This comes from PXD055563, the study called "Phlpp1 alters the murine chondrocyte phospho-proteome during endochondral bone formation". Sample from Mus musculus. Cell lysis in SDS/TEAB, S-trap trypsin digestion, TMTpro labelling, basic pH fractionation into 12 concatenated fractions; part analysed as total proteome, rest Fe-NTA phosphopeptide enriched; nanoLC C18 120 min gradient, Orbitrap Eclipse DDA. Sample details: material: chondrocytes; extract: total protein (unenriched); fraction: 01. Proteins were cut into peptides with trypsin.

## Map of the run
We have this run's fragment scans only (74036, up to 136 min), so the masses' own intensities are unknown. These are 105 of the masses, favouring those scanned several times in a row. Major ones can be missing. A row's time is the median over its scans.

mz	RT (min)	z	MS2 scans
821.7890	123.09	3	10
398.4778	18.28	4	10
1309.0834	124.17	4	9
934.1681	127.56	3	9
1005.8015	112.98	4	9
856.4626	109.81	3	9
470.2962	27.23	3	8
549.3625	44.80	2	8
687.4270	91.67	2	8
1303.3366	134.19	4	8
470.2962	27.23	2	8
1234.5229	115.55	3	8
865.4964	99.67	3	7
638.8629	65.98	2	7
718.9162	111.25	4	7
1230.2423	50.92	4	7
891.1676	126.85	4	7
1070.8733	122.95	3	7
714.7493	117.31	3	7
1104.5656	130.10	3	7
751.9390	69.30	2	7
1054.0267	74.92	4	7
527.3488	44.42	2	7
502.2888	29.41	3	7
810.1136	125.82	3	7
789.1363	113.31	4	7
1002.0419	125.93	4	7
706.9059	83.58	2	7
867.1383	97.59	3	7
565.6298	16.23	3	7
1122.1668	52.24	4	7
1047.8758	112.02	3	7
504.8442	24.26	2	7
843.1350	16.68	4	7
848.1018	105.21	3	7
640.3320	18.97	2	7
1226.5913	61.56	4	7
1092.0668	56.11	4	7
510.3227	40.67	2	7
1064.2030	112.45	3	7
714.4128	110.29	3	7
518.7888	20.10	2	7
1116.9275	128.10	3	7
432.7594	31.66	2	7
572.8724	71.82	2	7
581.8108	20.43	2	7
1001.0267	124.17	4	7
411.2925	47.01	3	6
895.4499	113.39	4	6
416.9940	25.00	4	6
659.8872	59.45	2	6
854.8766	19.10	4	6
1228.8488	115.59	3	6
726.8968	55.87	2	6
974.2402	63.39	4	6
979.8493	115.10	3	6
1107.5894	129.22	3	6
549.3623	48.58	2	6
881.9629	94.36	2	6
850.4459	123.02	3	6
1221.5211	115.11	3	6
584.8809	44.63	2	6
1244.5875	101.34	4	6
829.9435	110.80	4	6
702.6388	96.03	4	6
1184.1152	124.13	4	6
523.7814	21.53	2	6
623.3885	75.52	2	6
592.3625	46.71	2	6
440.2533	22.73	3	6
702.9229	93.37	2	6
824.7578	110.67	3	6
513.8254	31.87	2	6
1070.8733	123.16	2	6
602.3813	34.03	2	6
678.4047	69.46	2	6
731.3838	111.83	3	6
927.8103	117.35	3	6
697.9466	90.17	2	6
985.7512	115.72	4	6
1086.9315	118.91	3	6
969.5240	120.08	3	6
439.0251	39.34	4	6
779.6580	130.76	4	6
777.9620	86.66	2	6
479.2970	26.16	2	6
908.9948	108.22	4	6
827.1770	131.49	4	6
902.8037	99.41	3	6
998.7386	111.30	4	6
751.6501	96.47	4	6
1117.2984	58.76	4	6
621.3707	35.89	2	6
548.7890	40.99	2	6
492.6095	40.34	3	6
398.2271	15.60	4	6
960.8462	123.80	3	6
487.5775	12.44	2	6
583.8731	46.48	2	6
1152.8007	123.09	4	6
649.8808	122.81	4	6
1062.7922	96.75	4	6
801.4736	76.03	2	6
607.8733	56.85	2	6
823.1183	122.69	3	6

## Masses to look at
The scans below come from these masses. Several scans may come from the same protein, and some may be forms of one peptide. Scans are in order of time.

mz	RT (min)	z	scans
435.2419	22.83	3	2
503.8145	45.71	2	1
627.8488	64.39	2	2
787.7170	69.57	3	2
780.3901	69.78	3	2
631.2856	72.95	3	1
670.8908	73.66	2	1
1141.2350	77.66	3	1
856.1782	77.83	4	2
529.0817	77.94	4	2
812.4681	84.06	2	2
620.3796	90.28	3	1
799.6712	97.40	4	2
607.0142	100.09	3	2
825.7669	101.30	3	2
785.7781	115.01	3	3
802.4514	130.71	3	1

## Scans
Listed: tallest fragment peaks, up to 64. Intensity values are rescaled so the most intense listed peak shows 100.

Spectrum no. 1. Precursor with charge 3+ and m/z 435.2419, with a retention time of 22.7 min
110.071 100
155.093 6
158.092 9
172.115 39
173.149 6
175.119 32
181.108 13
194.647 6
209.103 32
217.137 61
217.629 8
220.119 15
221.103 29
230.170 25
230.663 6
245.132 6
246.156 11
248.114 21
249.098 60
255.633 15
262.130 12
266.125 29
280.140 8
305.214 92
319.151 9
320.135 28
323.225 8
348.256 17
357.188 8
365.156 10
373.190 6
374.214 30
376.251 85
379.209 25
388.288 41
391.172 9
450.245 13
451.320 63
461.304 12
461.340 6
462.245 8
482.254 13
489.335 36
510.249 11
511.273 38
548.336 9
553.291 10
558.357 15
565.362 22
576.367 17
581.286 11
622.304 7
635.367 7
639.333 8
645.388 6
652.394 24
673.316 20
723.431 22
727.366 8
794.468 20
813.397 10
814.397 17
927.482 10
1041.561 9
Annotation: y1 = 451.32 | y2 = 565.36 | y3 = 652.39 | y4 = 723.43 | y5 = 794.47 | b2 = 245.13 | b3 = 373.19 | b4 = 510.25 | b5 = 581.29 | y2-NH3 = 548.34 | y3-NH3 = 635.37 | a2 = 217.14 | a4 = 482.25 | a5 = 553.29 | internal-HAA = 280.14 | internal-LQH = 379.21 | internal-LQHA = 450.25 | imm(H) = 110.07 | whole tag = 305.21
Proposed sequence: MLQHAASNK(tmtpro)
Posterior probability: 0.99
Not ruled out: none in contention
Protein: Ras GTPase-activating-like protein IQGAP1 (Iqgap1, Q9JKF1)

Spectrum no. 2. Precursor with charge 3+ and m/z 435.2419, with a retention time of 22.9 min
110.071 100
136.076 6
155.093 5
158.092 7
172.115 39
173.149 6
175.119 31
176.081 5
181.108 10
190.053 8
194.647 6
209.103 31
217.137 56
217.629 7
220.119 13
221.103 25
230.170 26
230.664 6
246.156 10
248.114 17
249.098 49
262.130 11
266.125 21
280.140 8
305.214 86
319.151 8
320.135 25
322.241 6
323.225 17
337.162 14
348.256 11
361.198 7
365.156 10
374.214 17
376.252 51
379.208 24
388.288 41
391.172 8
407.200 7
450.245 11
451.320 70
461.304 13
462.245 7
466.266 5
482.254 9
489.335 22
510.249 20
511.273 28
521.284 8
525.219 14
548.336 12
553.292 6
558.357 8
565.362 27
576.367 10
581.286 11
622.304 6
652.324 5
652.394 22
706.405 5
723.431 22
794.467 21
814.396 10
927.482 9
The same precursor as scan 1 and at about the same time. The peaks in common include that scan's b4, b5, y1, y2, y3, y4 and y5.
Annotation: y1 = 451.32 | y2 = 565.36 | y3 = 652.39 | y4 = 723.43 | y5 = 794.47 | y6^2 = 466.27 | b4 = 510.25 | b5 = 581.29 | b6 = 652.32 | y2-NH3 = 548.34 | y4-NH3 = 706.41 | a2 = 217.14 | a4 = 482.25 | a5 = 553.29 | internal-HAA = 280.14 | internal-QHA = 337.16 | internal-LQH = 379.21 | internal-LQHA = 450.25 | imm(H) = 110.07 | whole tag = 305.21
Proposed sequence: MLQHAASNK(tmtpro)
Posterior probability: 0.99
Not ruled out: none in contention
Protein: Ras GTPase-activating-like protein IQGAP1 (Iqgap1, Q9JKF1)

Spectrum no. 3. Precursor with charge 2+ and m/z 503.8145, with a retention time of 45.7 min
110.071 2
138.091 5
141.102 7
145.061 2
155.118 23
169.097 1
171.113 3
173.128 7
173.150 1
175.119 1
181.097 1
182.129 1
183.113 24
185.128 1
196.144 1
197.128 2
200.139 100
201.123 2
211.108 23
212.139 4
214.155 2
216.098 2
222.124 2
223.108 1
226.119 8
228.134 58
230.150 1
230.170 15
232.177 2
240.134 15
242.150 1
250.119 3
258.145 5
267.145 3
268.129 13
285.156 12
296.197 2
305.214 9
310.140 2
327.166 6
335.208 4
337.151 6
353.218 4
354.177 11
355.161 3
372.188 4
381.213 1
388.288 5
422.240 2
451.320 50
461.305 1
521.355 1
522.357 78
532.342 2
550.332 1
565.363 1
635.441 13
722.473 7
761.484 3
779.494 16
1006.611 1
Annotation: y1 = 451.32 | y2 = 522.36 | y3 = 635.44 | y4 = 722.47 | y5 = 779.49 | b2 = 228.13 | b3 = 285.16 | b4 = 372.19 | y5-H2O = 761.48 | b2-NH3 = 211.11 | b3-H2O = 267.15 | b3-NH3 = 268.13 | b4-H2O = 354.18 | b4-NH3 = 355.16 | a2 = 200.14 | internal-GS = 145.06 | internal-LG = 171.11 | internal-SI-CO = 173.13 | internal-SI-H2O = 183.11 | internal-IA = 185.13 | internal-SI = 201.12 | internal-LGS-H2O = 240.13 | internal-LGS = 258.15 | whole tag = 305.21
Proposed sequence: NLGSIAK(tmtpro)
Posterior probability: 0.98
Not ruled out: none in contention
Protein: Ras GTPase-activating-like protein IQGAP1 (Iqgap1, Q9JKF1)

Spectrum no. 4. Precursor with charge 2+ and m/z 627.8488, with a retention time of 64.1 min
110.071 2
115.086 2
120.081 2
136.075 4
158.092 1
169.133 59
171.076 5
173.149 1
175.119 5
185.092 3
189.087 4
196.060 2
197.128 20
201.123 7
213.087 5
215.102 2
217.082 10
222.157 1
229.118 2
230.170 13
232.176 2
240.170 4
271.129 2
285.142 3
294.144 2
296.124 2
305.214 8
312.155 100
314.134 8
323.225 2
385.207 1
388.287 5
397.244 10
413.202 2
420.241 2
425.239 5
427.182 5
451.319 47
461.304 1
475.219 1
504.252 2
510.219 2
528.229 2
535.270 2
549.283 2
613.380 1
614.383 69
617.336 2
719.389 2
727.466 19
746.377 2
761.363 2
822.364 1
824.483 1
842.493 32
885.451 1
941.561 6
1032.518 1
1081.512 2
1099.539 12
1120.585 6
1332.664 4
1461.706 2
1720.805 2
Annotation: y1 = 451.32 | y2 = 614.38 | y3 = 727.47 | y4 = 842.49 | y5 = 941.56 | b2 = 217.08 | b3 = 314.13 | b4 = 413.20 | b5 = 528.23 | y4-H2O = 824.48 | b3-H2O = 296.12 | b5-H2O = 510.22 | a2 = 189.09 | a4 = 385.21 | internal-DPV = 312.16 | internal-PVDI = 425.24 | internal-DPVD = 427.18 | imm(Y) = 136.08 | whole tag = 305.21
Proposed sequence: TDPVDIYK(tmtpro)
Posterior probability: 0.99
Not ruled out: none in contention
Protein: Ras GTPase-activating-like protein IQGAP1 (Iqgap1, Q9JKF1)

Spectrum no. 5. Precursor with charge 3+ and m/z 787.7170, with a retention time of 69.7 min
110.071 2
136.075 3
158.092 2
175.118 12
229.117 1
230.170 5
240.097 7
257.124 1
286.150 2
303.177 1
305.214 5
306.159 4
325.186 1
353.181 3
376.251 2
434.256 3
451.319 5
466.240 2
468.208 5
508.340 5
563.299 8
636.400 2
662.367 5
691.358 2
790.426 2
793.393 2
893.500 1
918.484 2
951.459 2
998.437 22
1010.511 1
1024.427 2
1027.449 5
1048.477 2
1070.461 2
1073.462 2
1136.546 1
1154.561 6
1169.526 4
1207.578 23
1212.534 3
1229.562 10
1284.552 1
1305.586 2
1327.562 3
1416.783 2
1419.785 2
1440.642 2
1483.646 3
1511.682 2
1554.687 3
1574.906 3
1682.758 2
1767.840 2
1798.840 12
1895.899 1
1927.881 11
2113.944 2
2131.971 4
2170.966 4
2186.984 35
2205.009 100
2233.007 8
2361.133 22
Annotation: y1 = 175.12 | y2 = 303.18 | y3 = 466.24 | y6 = 793.39 | y8 = 951.46 | y10 = 1136.55 | y11 = 1207.58 | y17 = 1798.84 | y18 = 1927.88 | b1 = 434.26 | b2 = 563.30 | b3 = 662.37 | b4 = 790.43 | b6 = 918.48 | b8 = 1154.56 | b15 = 1767.84 | b16 = 1895.90 | y1-NH3 = 158.09 | y2-NH3 = 286.15 | y9-NH3 = 1048.48 | y12-NH3 = 1327.56 | y14-NH3 = 1483.65 | y15-NH3 = 1554.69 | y16-NH3 = 1682.76 | prec = 2361.13 | internal-QAG = 257.12 | imm(Y) = 136.08 | whole tag = 305.21
Proposed sequence: (tmtpro)-EEVQAGVDAANSAAQQYQR with a sodium ion in place of a proton (+21.982 Da); the site is not settled
Posterior probability: 0.90
Not ruled out: none in contention
Protein: Ras GTPase-activating-like protein IQGAP1 (Iqgap1, Q9JKF1)

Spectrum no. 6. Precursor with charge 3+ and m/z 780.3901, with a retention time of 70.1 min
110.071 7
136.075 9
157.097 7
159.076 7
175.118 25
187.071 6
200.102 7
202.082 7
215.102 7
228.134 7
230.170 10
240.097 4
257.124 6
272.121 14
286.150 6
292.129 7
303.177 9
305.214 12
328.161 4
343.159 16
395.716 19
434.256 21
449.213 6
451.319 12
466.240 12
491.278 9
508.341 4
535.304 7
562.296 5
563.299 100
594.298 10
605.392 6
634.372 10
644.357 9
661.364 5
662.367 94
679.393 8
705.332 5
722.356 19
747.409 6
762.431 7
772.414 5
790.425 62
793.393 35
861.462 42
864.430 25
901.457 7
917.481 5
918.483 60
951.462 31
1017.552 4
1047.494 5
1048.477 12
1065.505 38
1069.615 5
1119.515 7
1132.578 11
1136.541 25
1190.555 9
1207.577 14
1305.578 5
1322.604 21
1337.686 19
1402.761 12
Compared with scan 5, this peptide measures about 21.98 Da lighter. Shared peaks include scan 5's b6, y1, y2, y3, y6, y8, y10 and y11. Shifted by that mass: scan 5's b8 to 1132.58.
Annotation: y1 = 175.12 | y2 = 303.18 | y3 = 466.24 | y4 = 594.30 | y5 = 722.36 | y6 = 793.39 | y7 = 864.43 | y8 = 951.46 | y9 = 1065.51 | y10 = 1136.54 | y11 = 1207.58 | y12 = 1322.60 | b1 = 434.26 | b2 = 563.30 | b3 = 662.37 | b4 = 790.43 | b5 = 861.46 | b6 = 918.48 | b7 = 1017.55 | b8 = 1132.58 | y2-NH3 = 286.15 | y3-NH3 = 449.21 | y5-NH3 = 705.33 | y9-H2O = 1047.49 | y9-NH3 = 1048.48 | y10-NH3 = 1119.52 | y11-NH3 = 1190.56 | y12-NH3 = 1305.58 | b3-H2O = 644.36 | b4-H2O = 772.41 | b6-NH3 = 901.46 | a2 = 535.30 | a3 = 634.37 | a4 = 762.43 | internal-GV = 157.10 | internal-SA = 159.08 | internal-DA = 187.07 | internal-QA = 200.10 | internal-NS = 202.08 | internal-VD = 215.10 | internal-VQ = 228.13 | internal-QQ = 257.12 | internal-GVD = 272.12 | internal-QY = 292.13 | internal-AQQ = 328.16 | internal-AGVD = 343.16 | imm(Y) = 136.08 | whole tag = 305.21
Proposed sequence: (tmtpro)-EEVQAGVDAANSAAQQYQR
Posterior probability: 0.99
Not ruled out: none in contention
Protein: Ras GTPase-activating-like protein IQGAP1 (Iqgap1, Q9JKF1)

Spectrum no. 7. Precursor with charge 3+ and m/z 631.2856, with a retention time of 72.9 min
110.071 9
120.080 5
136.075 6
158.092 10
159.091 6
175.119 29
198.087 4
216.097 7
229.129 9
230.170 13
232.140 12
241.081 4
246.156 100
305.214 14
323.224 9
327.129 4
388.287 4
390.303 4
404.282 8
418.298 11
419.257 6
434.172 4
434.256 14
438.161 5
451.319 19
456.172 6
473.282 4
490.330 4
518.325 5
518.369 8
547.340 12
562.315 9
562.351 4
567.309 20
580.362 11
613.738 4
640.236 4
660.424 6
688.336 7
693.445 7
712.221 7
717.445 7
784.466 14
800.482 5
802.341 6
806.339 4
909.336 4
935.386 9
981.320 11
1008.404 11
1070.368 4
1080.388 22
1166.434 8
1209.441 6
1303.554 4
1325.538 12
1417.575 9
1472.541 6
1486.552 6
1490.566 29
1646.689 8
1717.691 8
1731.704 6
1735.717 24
Annotation: y1 = 175.12 | y2 = 246.16 | y7 = 806.34 | y8 = 935.39 | y11^2 = 613.74 | y12 = 1325.54 | b2 = 567.31 | b12 = 1646.69 | y1-NH3 = 158.09 | y2-NH3 = 229.13 | y11-NH3 = 1209.44 | imm(F) = 120.08 | whole tag = 305.21
Proposed sequence: (tmtpro)-FDVPGDENAEMDAR with a sodium ion in place of a proton (+21.982 Da) (unlocalised)
Posterior probability: 0.40
Not ruled out: none in contention
Protein: Ras GTPase-activating-like protein IQGAP1 (Iqgap1, Q9JKF1), if the peptide is right

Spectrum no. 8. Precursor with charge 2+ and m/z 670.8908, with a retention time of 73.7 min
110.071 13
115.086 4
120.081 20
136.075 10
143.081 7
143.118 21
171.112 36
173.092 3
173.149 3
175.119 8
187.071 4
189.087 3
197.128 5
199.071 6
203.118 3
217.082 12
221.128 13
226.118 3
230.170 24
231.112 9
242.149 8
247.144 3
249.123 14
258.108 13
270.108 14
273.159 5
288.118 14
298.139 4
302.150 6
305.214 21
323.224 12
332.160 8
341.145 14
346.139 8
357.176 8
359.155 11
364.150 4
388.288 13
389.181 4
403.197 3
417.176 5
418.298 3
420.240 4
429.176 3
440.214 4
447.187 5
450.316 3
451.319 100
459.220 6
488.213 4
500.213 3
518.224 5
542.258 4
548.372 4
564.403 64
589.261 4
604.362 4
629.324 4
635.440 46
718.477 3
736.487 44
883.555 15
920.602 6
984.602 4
Annotation: y1 = 451.32 | y2 = 564.40 | y3 = 635.44 | y4 = 736.49 | y5 = 883.56 | y6 = 984.60 | b2 = 171.11 | b3 = 242.15 | b4 = 357.18 | y4-H2O = 718.48 | b5-H2O = 440.21 | a2 = 143.12 | internal-AA-CO = 115.09 | internal-AA = 143.08 | internal-TA = 173.09 | internal-AD = 187.07 | internal-DT-CO = 189.09 | internal-DT-H2O = 199.07 | internal-DT = 217.08 | internal-TF-CO = 221.13 | internal-TF-H2O = 231.11 | internal-TF = 249.12 | internal-AAD = 258.11 | internal-ADT-H2O = 270.11 | internal-ADT = 288.12 | internal-DTF-H2O = 346.14 | internal-AADT = 359.16 | internal-DTF = 364.15 | imm(F) = 120.08 | whole tag = 305.21
Proposed sequence: VAADTFTALK(tmtpro)
Posterior probability: 0.99
Not ruled out: none in contention
Protein: Ras GTPase-activating-like protein IQGAP1 (Iqgap1, Q9JKF1)

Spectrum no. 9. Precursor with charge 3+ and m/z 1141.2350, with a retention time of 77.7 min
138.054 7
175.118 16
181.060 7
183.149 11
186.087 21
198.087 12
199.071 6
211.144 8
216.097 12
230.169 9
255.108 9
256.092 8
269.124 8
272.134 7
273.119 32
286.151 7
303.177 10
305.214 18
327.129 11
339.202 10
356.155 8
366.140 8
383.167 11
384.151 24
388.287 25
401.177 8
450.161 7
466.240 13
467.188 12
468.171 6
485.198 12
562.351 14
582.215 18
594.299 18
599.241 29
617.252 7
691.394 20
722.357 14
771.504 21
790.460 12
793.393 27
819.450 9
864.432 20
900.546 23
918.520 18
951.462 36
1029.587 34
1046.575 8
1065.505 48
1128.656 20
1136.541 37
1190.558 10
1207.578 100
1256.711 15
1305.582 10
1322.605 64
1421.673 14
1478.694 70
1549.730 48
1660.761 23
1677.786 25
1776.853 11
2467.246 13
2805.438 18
Compared with scan 6, this peptide measures about 1082.53 Da heavier. The peaks in common include that scan's y5, y6, y7, y8, y9, y10, y11 and y12.
Annotation: y1 = 175.12 | y2 = 303.18 | y3 = 466.24 | y4 = 594.30 | y5 = 722.36 | y6 = 793.39 | y7 = 864.43 | y8 = 951.46 | y9 = 1065.51 | y10 = 1136.54 | y11 = 1207.58 | y12 = 1322.61 | y13 = 1421.67 | y14 = 1478.69 | y15 = 1549.73 | y16 = 1677.79 | y17 = 1776.85 | y20 = 2467.25 | y23 = 2805.44 | b2 = 216.10 | b3 = 273.12 | b4 = 401.18 | b6 = 617.25 | y2-NH3 = 286.15 | y11-NH3 = 1190.56 | y12-NH3 = 1305.58 | y16-NH3 = 1660.76 | b2-H2O = 198.09 | b2-NH3 = 199.07 | b3-H2O = 255.11 | b3-NH3 = 256.09 | b4-H2O = 383.17 | b4-NH3 = 384.15 | b5-NH3 = 485.20 | b6-H2O = 599.24 | internal-PL-CO = 183.15 | internal-GQ = 186.09 | internal-PL = 211.14 | internal-PLQ = 339.20 | internal-K(tmtpro)E = 562.35 | internal-K(tmtpro)EE = 691.39 | internal-PLQK(tmtpro) = 771.50 | internal-K(tmtpro)EEV = 790.46 | internal-QK(tmtpro)EE = 819.45 | internal-PLQK(tmtpro)E = 900.55 | internal-PLQK(tmtpro)EE = 1029.59 | whole tag = 305.21
Proposed sequence: QSGQTDPLQK(tmtpro)EEVQAGVDAANSAAQQYQR
Posterior probability: 0.99
Not ruled out: none in contention
Protein: Ras GTPase-activating-like protein IQGAP1 (Iqgap1, Q9JKF1)

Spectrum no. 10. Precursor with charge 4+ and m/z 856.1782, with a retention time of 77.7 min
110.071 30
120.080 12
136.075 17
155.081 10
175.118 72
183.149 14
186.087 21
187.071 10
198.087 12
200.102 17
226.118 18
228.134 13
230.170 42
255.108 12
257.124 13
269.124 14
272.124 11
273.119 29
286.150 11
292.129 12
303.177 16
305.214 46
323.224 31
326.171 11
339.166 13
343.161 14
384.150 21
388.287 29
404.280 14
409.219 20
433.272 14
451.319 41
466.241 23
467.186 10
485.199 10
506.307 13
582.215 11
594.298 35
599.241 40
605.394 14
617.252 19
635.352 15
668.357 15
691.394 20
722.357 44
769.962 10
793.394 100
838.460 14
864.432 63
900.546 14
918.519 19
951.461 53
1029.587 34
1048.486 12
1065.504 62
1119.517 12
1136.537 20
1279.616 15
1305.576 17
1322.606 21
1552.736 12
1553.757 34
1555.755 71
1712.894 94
Same neutral mass as scan 9, in a different charge state and at about the same time. Shared peaks include scan 9's y4, y5, y6, y7, y8, y9, y10 and y12.
Annotation: y1 = 175.12 | y2 = 303.18 | y3 = 466.24 | y4 = 594.30 | y5 = 722.36 | y6 = 793.39 | y7 = 864.43 | y8 = 951.46 | y9 = 1065.50 | y10 = 1136.54 | y12 = 1322.61 | b3 = 273.12 | b6 = 617.25 | y2-NH3 = 286.15 | y9-NH3 = 1048.49 | y10-NH3 = 1119.52 | y12-NH3 = 1305.58 | b2-H2O = 198.09 | b3-H2O = 255.11 | b4-NH3 = 384.15 | b5-NH3 = 485.20 | b6-H2O = 599.24 | internal-GQ = 186.09 | internal-DA = 187.07 | internal-QA = 200.10 | internal-VQ = 228.13 | internal-QQ = 257.12 | internal-GVD = 272.12 | internal-QY = 292.13 | internal-DPL = 326.17 | internal-AGVD = 343.16 | internal-K(tmtpro)EE = 691.39 | internal-PLQK(tmtpro)E = 900.55 | internal-PLQK(tmtpro)EE = 1029.59 | imm(Y) = 136.08 | whole tag = 305.21
Proposed sequence: QSGQTDPLQK(tmtpro)EEVQAGVDAANSAAQQYQR
Posterior probability: 0.90
Not ruled out: none in contention
Protein: Ras GTPase-activating-like protein IQGAP1 (Iqgap1, Q9JKF1)

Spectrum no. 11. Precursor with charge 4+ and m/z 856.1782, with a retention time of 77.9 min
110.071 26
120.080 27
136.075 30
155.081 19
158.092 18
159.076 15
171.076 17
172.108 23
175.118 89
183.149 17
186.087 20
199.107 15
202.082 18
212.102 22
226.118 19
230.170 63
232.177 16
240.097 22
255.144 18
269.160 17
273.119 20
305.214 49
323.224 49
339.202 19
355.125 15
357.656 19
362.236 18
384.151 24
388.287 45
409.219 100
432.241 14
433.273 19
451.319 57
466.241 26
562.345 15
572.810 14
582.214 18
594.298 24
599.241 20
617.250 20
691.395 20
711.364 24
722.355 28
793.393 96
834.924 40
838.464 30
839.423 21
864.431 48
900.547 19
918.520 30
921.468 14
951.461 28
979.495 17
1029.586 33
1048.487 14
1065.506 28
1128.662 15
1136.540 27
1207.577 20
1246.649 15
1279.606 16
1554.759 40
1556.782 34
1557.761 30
Same precursor as scan 10 and at about the same time. Shared peaks include scan 10's y3, y4, y5, y6, y7, y8, y9 and y10.
Annotation: y1 = 175.12 | y3 = 466.24 | y4 = 594.30 | y5 = 722.36 | y6 = 793.39 | y7 = 864.43 | y8 = 951.46 | y9 = 1065.51 | y10 = 1136.54 | y11 = 1207.58 | b3 = 273.12 | b6 = 617.25 | y1-NH3 = 158.09 | y9-NH3 = 1048.49 | b4-NH3 = 384.15 | b6-H2O = 599.24 | internal-PLQ = 339.20 | internal-K(tmtpro)EE = 691.40 | internal-PLQK(tmtpro)E = 900.55 | internal-PLQK(tmtpro)EE = 1029.59 | imm(Y) = 136.08 | whole tag = 305.21
Proposed sequence: QSGQTDPLQK(tmtpro)EEVQAGVDAANSAAQQYQR
Posterior probability: 0.90
Not ruled out: none in contention
Protein: Ras GTPase-activating-like protein IQGAP1 (Iqgap1, Q9JKF1)

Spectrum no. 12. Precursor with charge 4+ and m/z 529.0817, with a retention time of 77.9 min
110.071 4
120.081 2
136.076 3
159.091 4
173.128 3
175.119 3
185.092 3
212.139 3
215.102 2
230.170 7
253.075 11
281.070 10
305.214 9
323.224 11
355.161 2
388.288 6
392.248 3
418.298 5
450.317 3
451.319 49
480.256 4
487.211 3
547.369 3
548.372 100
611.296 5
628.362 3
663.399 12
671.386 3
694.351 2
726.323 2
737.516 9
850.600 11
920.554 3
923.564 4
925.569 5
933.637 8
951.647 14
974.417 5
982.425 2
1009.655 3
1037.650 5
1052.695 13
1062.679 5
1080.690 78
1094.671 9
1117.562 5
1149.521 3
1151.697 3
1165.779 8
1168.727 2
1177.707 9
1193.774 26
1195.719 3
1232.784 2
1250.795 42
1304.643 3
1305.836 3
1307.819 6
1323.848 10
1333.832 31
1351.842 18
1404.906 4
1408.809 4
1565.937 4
Annotation: y1 = 451.32 | y2 = 548.37 | y3 = 663.40 | b1 = 737.52 | b2 = 850.60 | b3 = 951.65 | b4 = 1080.69 | b5 = 1193.77 | b6 = 1250.80 | b7 = 1351.84 | b9 = 1565.94 | b3-H2O = 933.64 | b4-H2O = 1062.68 | b6-H2O = 1232.78 | b7-H2O = 1333.83 | a4 = 1052.70 | a5 = 1165.78 | a7 = 1323.85 | internal-VD = 215.10 | whole tag = 305.21
Proposed sequence: (tmtpro)-K(tmtpro)LTELGTVDPK(tmtpro)
Posterior probability: 0.99
Not ruled out: none in contention
Protein: Ras GTPase-activating-like protein IQGAP1 (Iqgap1, Q9JKF1)

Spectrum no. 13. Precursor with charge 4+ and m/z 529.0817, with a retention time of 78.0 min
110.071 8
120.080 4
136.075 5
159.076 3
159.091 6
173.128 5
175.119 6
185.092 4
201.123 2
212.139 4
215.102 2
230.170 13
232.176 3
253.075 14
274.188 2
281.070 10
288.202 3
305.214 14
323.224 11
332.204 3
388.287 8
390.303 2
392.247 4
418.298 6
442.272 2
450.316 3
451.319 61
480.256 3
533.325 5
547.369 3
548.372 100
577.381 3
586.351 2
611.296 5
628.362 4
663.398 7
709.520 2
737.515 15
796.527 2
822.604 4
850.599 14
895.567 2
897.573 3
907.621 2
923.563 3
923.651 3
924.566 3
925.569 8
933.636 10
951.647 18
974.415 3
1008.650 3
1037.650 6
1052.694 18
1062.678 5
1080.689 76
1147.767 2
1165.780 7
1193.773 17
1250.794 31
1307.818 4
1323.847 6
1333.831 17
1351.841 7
The same precursor as scan 12 and at about the same time. Shared peaks include that scan's b3, b4, b5, b6, b7, y1, y2 and y3.
Annotation: y1 = 451.32 | y2 = 548.37 | y3 = 663.40 | y3^2 = 332.20 | b1 = 737.52 | b2 = 850.60 | b3 = 951.65 | b4 = 1080.69 | b5 = 1193.77 | b6 = 1250.79 | b7 = 1351.84 | b3-H2O = 933.64 | b4-H2O = 1062.68 | b7-H2O = 1333.83 | a1 = 709.52 | a2 = 822.60 | a3 = 923.65 | a4 = 1052.69 | a5 = 1165.78 | a7 = 1323.85 | internal-GT = 159.08 | internal-TV-CO = 173.13 | internal-TV = 201.12 | internal-VD = 215.10 | whole tag = 305.21
Proposed sequence: (tmtpro)-K(tmtpro)LTELGTVDPK(tmtpro)
Posterior probability: 0.99
Not ruled out: none in contention
Protein: Ras GTPase-activating-like protein IQGAP1 (Iqgap1, Q9JKF1)

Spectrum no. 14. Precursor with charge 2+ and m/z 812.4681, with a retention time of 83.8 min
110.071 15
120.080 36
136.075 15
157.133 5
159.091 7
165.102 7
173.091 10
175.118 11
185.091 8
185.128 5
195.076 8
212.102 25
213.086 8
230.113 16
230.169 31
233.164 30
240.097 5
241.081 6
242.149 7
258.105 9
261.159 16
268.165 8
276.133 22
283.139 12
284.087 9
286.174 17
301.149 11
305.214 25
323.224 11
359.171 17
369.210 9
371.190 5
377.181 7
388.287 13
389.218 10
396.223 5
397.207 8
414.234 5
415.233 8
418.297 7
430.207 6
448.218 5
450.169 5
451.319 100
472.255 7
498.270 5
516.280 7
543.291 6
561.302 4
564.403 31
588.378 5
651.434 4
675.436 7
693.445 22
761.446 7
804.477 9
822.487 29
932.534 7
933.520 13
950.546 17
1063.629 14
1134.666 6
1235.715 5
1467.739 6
Annotation: y1 = 451.32 | y2 = 564.40 | y3 = 693.45 | y4 = 822.49 | y5 = 950.55 | y6 = 1063.63 | y7 = 1134.67 | y8 = 1235.72 | b2 = 261.16 | b3 = 389.22 | b5 = 561.30 | y3-H2O = 675.44 | y4-H2O = 804.48 | y5-H2O = 932.53 | y5-NH3 = 933.52 | b4-H2O = 472.26 | b5-H2O = 543.29 | a2 = 233.16 | internal-AL-CO = 157.13 | internal-TA = 173.09 | internal-AL = 185.13 | internal-QT-H2O = 212.10 | internal-QT = 230.11 | internal-QE-H2O = 240.10 | internal-LQ = 242.15 | internal-QE = 258.11 | internal-TAL-H2O = 268.17 | internal-FQ = 276.13 | internal-QTA-H2O = 283.14 | internal-TAL = 286.17 | internal-QTA = 301.15 | internal-FQT-H2O = 359.17 | internal-LQE = 371.19 | internal-FQT = 377.18 | internal-QTAL = 414.23 | internal-FQTA = 448.22 | imm(F) = 120.08 | whole tag = 305.21
Proposed sequence: LFQTALQEEIK(tmtpro)
Posterior probability: 0.99
Not ruled out: none in contention
Protein: Ras GTPase-activating-like protein IQGAP1 (Iqgap1, Q9JKF1)

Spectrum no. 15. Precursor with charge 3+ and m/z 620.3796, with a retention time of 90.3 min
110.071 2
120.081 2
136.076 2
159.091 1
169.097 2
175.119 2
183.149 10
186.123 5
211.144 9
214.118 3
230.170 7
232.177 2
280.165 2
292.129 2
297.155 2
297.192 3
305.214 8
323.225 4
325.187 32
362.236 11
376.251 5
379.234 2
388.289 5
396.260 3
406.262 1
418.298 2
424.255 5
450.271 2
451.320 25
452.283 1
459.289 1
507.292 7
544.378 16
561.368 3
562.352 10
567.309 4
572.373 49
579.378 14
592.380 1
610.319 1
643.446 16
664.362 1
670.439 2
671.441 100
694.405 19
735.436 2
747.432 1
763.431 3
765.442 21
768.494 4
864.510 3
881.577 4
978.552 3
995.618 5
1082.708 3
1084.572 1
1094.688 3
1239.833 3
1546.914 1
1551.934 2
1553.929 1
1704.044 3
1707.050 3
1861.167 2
Annotation: y1 = 451.32 | y2 = 579.38 | y3 = 694.41 | y4 = 765.44 | y5 = 864.51 | y6 = 978.55 | b1 = 362.24 | b2 = 459.29 | b3 = 572.37 | b4 = 671.44 | b5 = 768.49 | b6 = 881.58 | b7 = 995.62 | b8 = 1094.69 | y2-H2O = 561.37 | y2-NH3 = 562.35 | y4-H2O = 747.43 | a3 = 544.38 | a4 = 643.45 | internal-PI-CO = 183.15 | internal-NV-CO = 186.12 | internal-PI = 211.14 | internal-NV = 214.12 | internal-PLN = 325.19 | internal-VPLN = 424.26 | internal-PLNVAD = 610.32 | whole tag = 305.21
Proposed sequence: (tmtpro)-GPIVPLNVADQK(tmtpro)
Posterior probability: 0.99
Not ruled out: none in contention
Protein: Solute carrier family 12 member 2 (Slc12a2, P55012)

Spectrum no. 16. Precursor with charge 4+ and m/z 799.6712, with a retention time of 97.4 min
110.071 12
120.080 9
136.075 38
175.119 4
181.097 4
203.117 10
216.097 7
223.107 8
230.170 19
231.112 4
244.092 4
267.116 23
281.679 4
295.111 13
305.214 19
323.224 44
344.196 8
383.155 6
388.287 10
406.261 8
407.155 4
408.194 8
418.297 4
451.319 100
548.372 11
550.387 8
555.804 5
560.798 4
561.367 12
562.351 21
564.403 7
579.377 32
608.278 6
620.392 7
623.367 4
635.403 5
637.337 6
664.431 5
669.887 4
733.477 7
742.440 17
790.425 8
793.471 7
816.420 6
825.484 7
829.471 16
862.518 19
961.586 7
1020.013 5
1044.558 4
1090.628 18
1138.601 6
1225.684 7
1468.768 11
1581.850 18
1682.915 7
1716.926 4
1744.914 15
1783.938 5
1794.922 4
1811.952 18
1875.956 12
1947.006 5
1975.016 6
Annotation: y1 = 451.32 | y2 = 579.38 | y3 = 742.44 | y4 = 829.47 | y6 = 1044.56 | b14 = 1875.96 | b15^2 = 1020.01 | y2-H2O = 561.37 | y2-NH3 = 562.35 | y2-NH3^2 = 281.68 | b13-CH4SO = 1682.92 | b14-CH4SO = 1811.95 | b15-CH4SO = 1975.02 | internal-NEY = 407.16 | imm(H) = 110.07 | imm(F) = 120.08 | imm(Y) = 136.08 | whole tag = 305.21
Proposed sequence: (tmtpro)-M(ox)FLGDNAHLSIINEYLSQSYQK(tmtpro)
Posterior probability: 0.90
Not ruled out: none in contention
Protein: Ras GTPase-activating-like protein IQGAP1 (Iqgap1, Q9JKF1)
Probably mixed in: (tmtpro)-TITLEVEPSDTIENVK(tmtpro)/3 at m/z 799.45, with y2 = 550.39 | b3 = 620.39 | y3 = 664.43 | b4 = 733.48 | y4 = 793.47 | b5 = 862.52 | b6 = 961.59 | b7 = 1090.63

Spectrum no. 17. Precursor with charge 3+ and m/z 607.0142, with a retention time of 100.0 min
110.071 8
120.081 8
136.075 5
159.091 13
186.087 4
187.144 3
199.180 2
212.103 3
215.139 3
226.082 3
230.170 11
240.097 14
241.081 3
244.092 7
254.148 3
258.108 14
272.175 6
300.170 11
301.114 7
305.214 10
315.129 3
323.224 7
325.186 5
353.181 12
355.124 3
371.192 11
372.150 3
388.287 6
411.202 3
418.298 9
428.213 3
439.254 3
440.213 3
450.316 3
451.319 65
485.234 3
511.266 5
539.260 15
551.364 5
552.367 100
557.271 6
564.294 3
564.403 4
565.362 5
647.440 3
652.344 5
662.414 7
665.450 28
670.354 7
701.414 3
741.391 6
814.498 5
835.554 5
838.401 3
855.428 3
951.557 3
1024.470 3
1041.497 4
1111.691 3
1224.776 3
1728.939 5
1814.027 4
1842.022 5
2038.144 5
Annotation: y1 = 451.32 | y2 = 552.37 | y3 = 665.45 | y5 = 835.55 | b2 = 258.11 | b3 = 371.19 | b4 = 557.27 | b5 = 670.35 | b6 = 741.39 | b7 = 855.43 | b9 = 1041.50 | y3-H2O = 647.44 | b2-H2O = 240.10 | b2-NH3 = 241.08 | b3-H2O = 353.18 | b4-H2O = 539.26 | b5-H2O = 652.34 | b7-NH3 = 838.40 | b9-NH3 = 1024.47 | internal-AN = 186.09 | internal-IT-CO = 187.14 | internal-IT = 215.14 | internal-NE-H2O = 226.08 | internal-NE = 244.09 | internal-LW-CO = 272.18 | internal-LW = 300.17 | internal-NEG = 301.11 | internal-ANE = 315.13 | internal-ANEG = 372.15 | internal-LANE = 428.21 | imm(W) = 159.09 | whole tag = 305.21
Proposed sequence: EQLWLANEGLITK(tmtpro)
Posterior probability: 0.99
Not ruled out: none in contention
Protein: Ras GTPase-activating-like protein IQGAP1 (Iqgap1, Q9JKF1)

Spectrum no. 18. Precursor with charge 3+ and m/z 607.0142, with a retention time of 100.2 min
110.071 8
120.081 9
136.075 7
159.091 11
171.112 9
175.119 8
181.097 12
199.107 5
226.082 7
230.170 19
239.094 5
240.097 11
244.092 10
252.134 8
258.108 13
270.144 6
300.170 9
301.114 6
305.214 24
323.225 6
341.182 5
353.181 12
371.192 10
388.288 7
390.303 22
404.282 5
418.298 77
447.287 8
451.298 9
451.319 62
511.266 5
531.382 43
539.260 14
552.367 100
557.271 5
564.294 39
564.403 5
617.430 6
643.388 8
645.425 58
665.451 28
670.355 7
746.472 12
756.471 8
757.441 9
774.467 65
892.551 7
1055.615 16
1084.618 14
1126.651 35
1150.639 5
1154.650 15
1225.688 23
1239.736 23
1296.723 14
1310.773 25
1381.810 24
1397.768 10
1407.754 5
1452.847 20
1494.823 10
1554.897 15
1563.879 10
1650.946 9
The same precursor as scan 17 and at about the same time. The peaks in common include scan 17's b2, b3, b4, b5, y1, y2 and y3.
Annotation: y1 = 451.32 | y2 = 552.37 | y3 = 665.45 | b2 = 258.11 | b3 = 371.19 | b4 = 557.27 | b5 = 670.36 | b2-H2O = 240.10 | b3-H2O = 353.18 | b4-H2O = 539.26 | internal-NEG = 301.11 | imm(W) = 159.09 | whole tag = 305.21
Proposed sequence: EQLWLANEGLITK(tmtpro)
Posterior probability: 0.99
Not ruled out: none in contention
Protein: Ras GTPase-activating-like protein IQGAP1 (Iqgap1, Q9JKF1)

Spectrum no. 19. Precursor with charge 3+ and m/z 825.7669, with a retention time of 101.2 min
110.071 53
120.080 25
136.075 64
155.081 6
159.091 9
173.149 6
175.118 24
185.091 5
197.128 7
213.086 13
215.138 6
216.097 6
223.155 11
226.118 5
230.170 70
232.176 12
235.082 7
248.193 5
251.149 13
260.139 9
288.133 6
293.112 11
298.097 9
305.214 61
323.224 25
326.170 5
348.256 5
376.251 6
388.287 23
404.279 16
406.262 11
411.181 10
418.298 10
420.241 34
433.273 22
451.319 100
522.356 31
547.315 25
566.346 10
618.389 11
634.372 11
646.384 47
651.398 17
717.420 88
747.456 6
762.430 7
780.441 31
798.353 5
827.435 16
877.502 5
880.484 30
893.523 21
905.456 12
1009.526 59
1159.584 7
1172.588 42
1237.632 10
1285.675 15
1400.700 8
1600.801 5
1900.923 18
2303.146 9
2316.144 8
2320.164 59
Annotation: y1 = 451.32 | y2 = 522.36 | y3 = 651.40 | y4 = 780.44 | y5 = 893.52 | b1 = 433.27 | b2 = 547.32 | b3 = 646.38 | b4 = 717.42 | b5 = 880.48 | b6 = 1009.53 | b7 = 1172.59 | b8 = 1285.68 | y3-NH3 = 634.37 | y4-H2O = 762.43 | a3 = 618.39 | internal-HL-CO = 223.16 | internal-HL = 251.15 | internal-YE = 293.11 | internal-C(cam)H = 298.10 | internal-LC(cam)H = 411.18 | imm(H) = 110.07 | imm(Y) = 136.08 | whole tag = 305.21
Proposed sequence: (tmtpro)-QNVAYEYLC(cam)HLEEAK(tmtpro)
Posterior probability: 0.99
Not ruled out: none in contention
Protein: Ras GTPase-activating-like protein IQGAP1 (Iqgap1, Q9JKF1)

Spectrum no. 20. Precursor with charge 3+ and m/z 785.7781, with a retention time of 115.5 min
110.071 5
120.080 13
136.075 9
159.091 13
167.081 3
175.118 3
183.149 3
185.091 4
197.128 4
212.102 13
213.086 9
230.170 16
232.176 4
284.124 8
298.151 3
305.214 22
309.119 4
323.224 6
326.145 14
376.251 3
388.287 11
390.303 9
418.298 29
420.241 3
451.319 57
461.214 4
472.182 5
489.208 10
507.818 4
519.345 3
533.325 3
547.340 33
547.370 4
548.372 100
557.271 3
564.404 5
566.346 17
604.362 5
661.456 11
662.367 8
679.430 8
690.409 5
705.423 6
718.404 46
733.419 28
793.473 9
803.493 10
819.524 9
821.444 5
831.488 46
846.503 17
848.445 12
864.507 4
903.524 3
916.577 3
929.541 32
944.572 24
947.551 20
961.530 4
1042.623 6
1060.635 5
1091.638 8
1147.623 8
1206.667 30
Annotation: y1 = 451.32 | y2 = 566.35 | y3 = 679.43 | y4 = 793.47 | y5 = 864.51 | y8 = 1147.62 | b1 = 418.30 | b2 = 547.34 | b3 = 733.42 | b4 = 846.50 | b5 = 947.55 | b6 = 1060.64 | b5-H2O = 929.54 | b6-H2O = 1042.62 | a1 = 390.30 | a2 = 519.35 | a3 = 705.42 | internal-PDA = 284.12 | imm(W) = 159.09 | whole tag = 305.21
Proposed sequence: (tmtpro)-LEWLTLM(ox)PDAANLDK(tmtpro) as its M+1 isotope
Posterior probability: 0.90
Not ruled out: none in contention
Protein: Extended synaptotagmin-2 (Esyt2, Q3TZZ7)

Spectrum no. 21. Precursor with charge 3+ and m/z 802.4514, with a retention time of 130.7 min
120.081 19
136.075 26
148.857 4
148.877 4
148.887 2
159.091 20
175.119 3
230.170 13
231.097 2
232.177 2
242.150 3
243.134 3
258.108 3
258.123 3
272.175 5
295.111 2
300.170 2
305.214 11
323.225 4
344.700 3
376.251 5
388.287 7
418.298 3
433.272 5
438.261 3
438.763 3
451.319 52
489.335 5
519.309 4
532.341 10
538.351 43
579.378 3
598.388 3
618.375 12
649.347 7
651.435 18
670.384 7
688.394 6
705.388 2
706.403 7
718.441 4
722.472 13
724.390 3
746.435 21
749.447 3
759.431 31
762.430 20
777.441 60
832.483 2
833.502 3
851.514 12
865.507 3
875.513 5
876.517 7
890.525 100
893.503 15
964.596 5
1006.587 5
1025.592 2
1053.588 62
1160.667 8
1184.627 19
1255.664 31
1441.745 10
Annotation: y1 = 451.32 | y2 = 538.35 | y3 = 651.44 | y4 = 722.47 | y5 = 851.51 | y6 = 964.60 | b2 = 433.27 | b3 = 532.34 | b5 = 706.40 | b6 = 777.44 | b7 = 890.53 | b8 = 1053.59 | b9 = 1184.63 | b10 = 1255.66 | b11 = 1441.75 | y5-H2O = 833.50 | b5-H2O = 688.39 | b6-H2O = 759.43 | a6 = 749.45 | a8 = 1025.59 | internal-LE = 243.13 | internal-AW = 258.12 | internal-WL-CO = 272.18 | internal-YM = 295.11 | internal-WL = 300.17 | imm(Y) = 136.08 | imm(W) = 159.09 | whole tag = 305.21
Proposed sequence: (tmtpro)-GAVSSALYMAWLEALSK(tmtpro)
Posterior probability: 0.98
Not ruled out: none in contention
Protein: Solute carrier family 12 member 2 (Slc12a2, P55012)

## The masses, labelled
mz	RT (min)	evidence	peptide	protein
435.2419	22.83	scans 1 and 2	MLQHAASNK(tmtpro)	Iqgap1
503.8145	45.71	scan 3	NLGSIAK(tmtpro)	Iqgap1
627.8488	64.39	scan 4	TDPVDIYK(tmtpro)	Iqgap1
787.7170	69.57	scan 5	(tmtpro)-EEVQAGVDAANSAAQQYQR and a sodium ion in place of a proton (+21.982 Da), position not fixed by the fragments	Iqgap1
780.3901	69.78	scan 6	(tmtpro)-EEVQAGVDAANSAAQQYQR	Iqgap1
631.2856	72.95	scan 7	(tmtpro)-FDVPGDENAEMDAR + a sodium ion in place of a proton (+21.982 Da) (site open) (only a guess)	Iqgap1, if the peptide is right
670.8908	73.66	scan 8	VAADTFTALK(tmtpro)	Iqgap1
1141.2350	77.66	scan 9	QSGQTDPLQK(tmtpro)EEVQAGVDAANSAAQQYQR	Iqgap1
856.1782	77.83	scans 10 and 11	QSGQTDPLQK(tmtpro)EEVQAGVDAANSAAQQYQR	Iqgap1
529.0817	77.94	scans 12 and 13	(tmtpro)-K(tmtpro)LTELGTVDPK(tmtpro)	Iqgap1
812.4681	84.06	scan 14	LFQTALQEEIK(tmtpro)	Iqgap1
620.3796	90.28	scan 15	(tmtpro)-GPIVPLNVADQK(tmtpro)	Slc12a2
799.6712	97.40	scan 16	(tmtpro)-M(ox)FLGDNAHLSIINEYLSQSYQK(tmtpro)	Iqgap1
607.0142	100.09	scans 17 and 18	EQLWLANEGLITK(tmtpro)	Iqgap1
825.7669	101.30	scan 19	(tmtpro)-QNVAYEYLC(cam)HLEEAK(tmtpro)	Iqgap1
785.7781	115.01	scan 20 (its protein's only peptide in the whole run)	(tmtpro)-LEWLTLM(ox)PDAANLDK(tmtpro) as its M+1 isotope	Esyt2 (rests on one peptide)
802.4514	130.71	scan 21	(tmtpro)-GAVSSALYMAWLEALSK(tmtpro)	Slc12a2

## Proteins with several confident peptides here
- Scans 1, 2, 3, 4, 5, 6, 8, 9, 10, 11, 12, 13, 14, 16, 17, 18 and 19: 11 peptides of Ras GTPase-activating-like protein IQGAP1 (Iqgap1, Q9JKF1). These scans cover residues 37-51, 232-241, 359-387, 739-751, 1025-1035, 1089-1096, 1224-1261 and 1465-1475 of its 1657 residues. Scan 7 may belong here too.
- Scans 15 and 21: 2 peptides of Solute carrier family 12 member 2 (Slc12a2, P55012). These scans cover residues 989-1000 and 1169-1185 of its 1205 residues.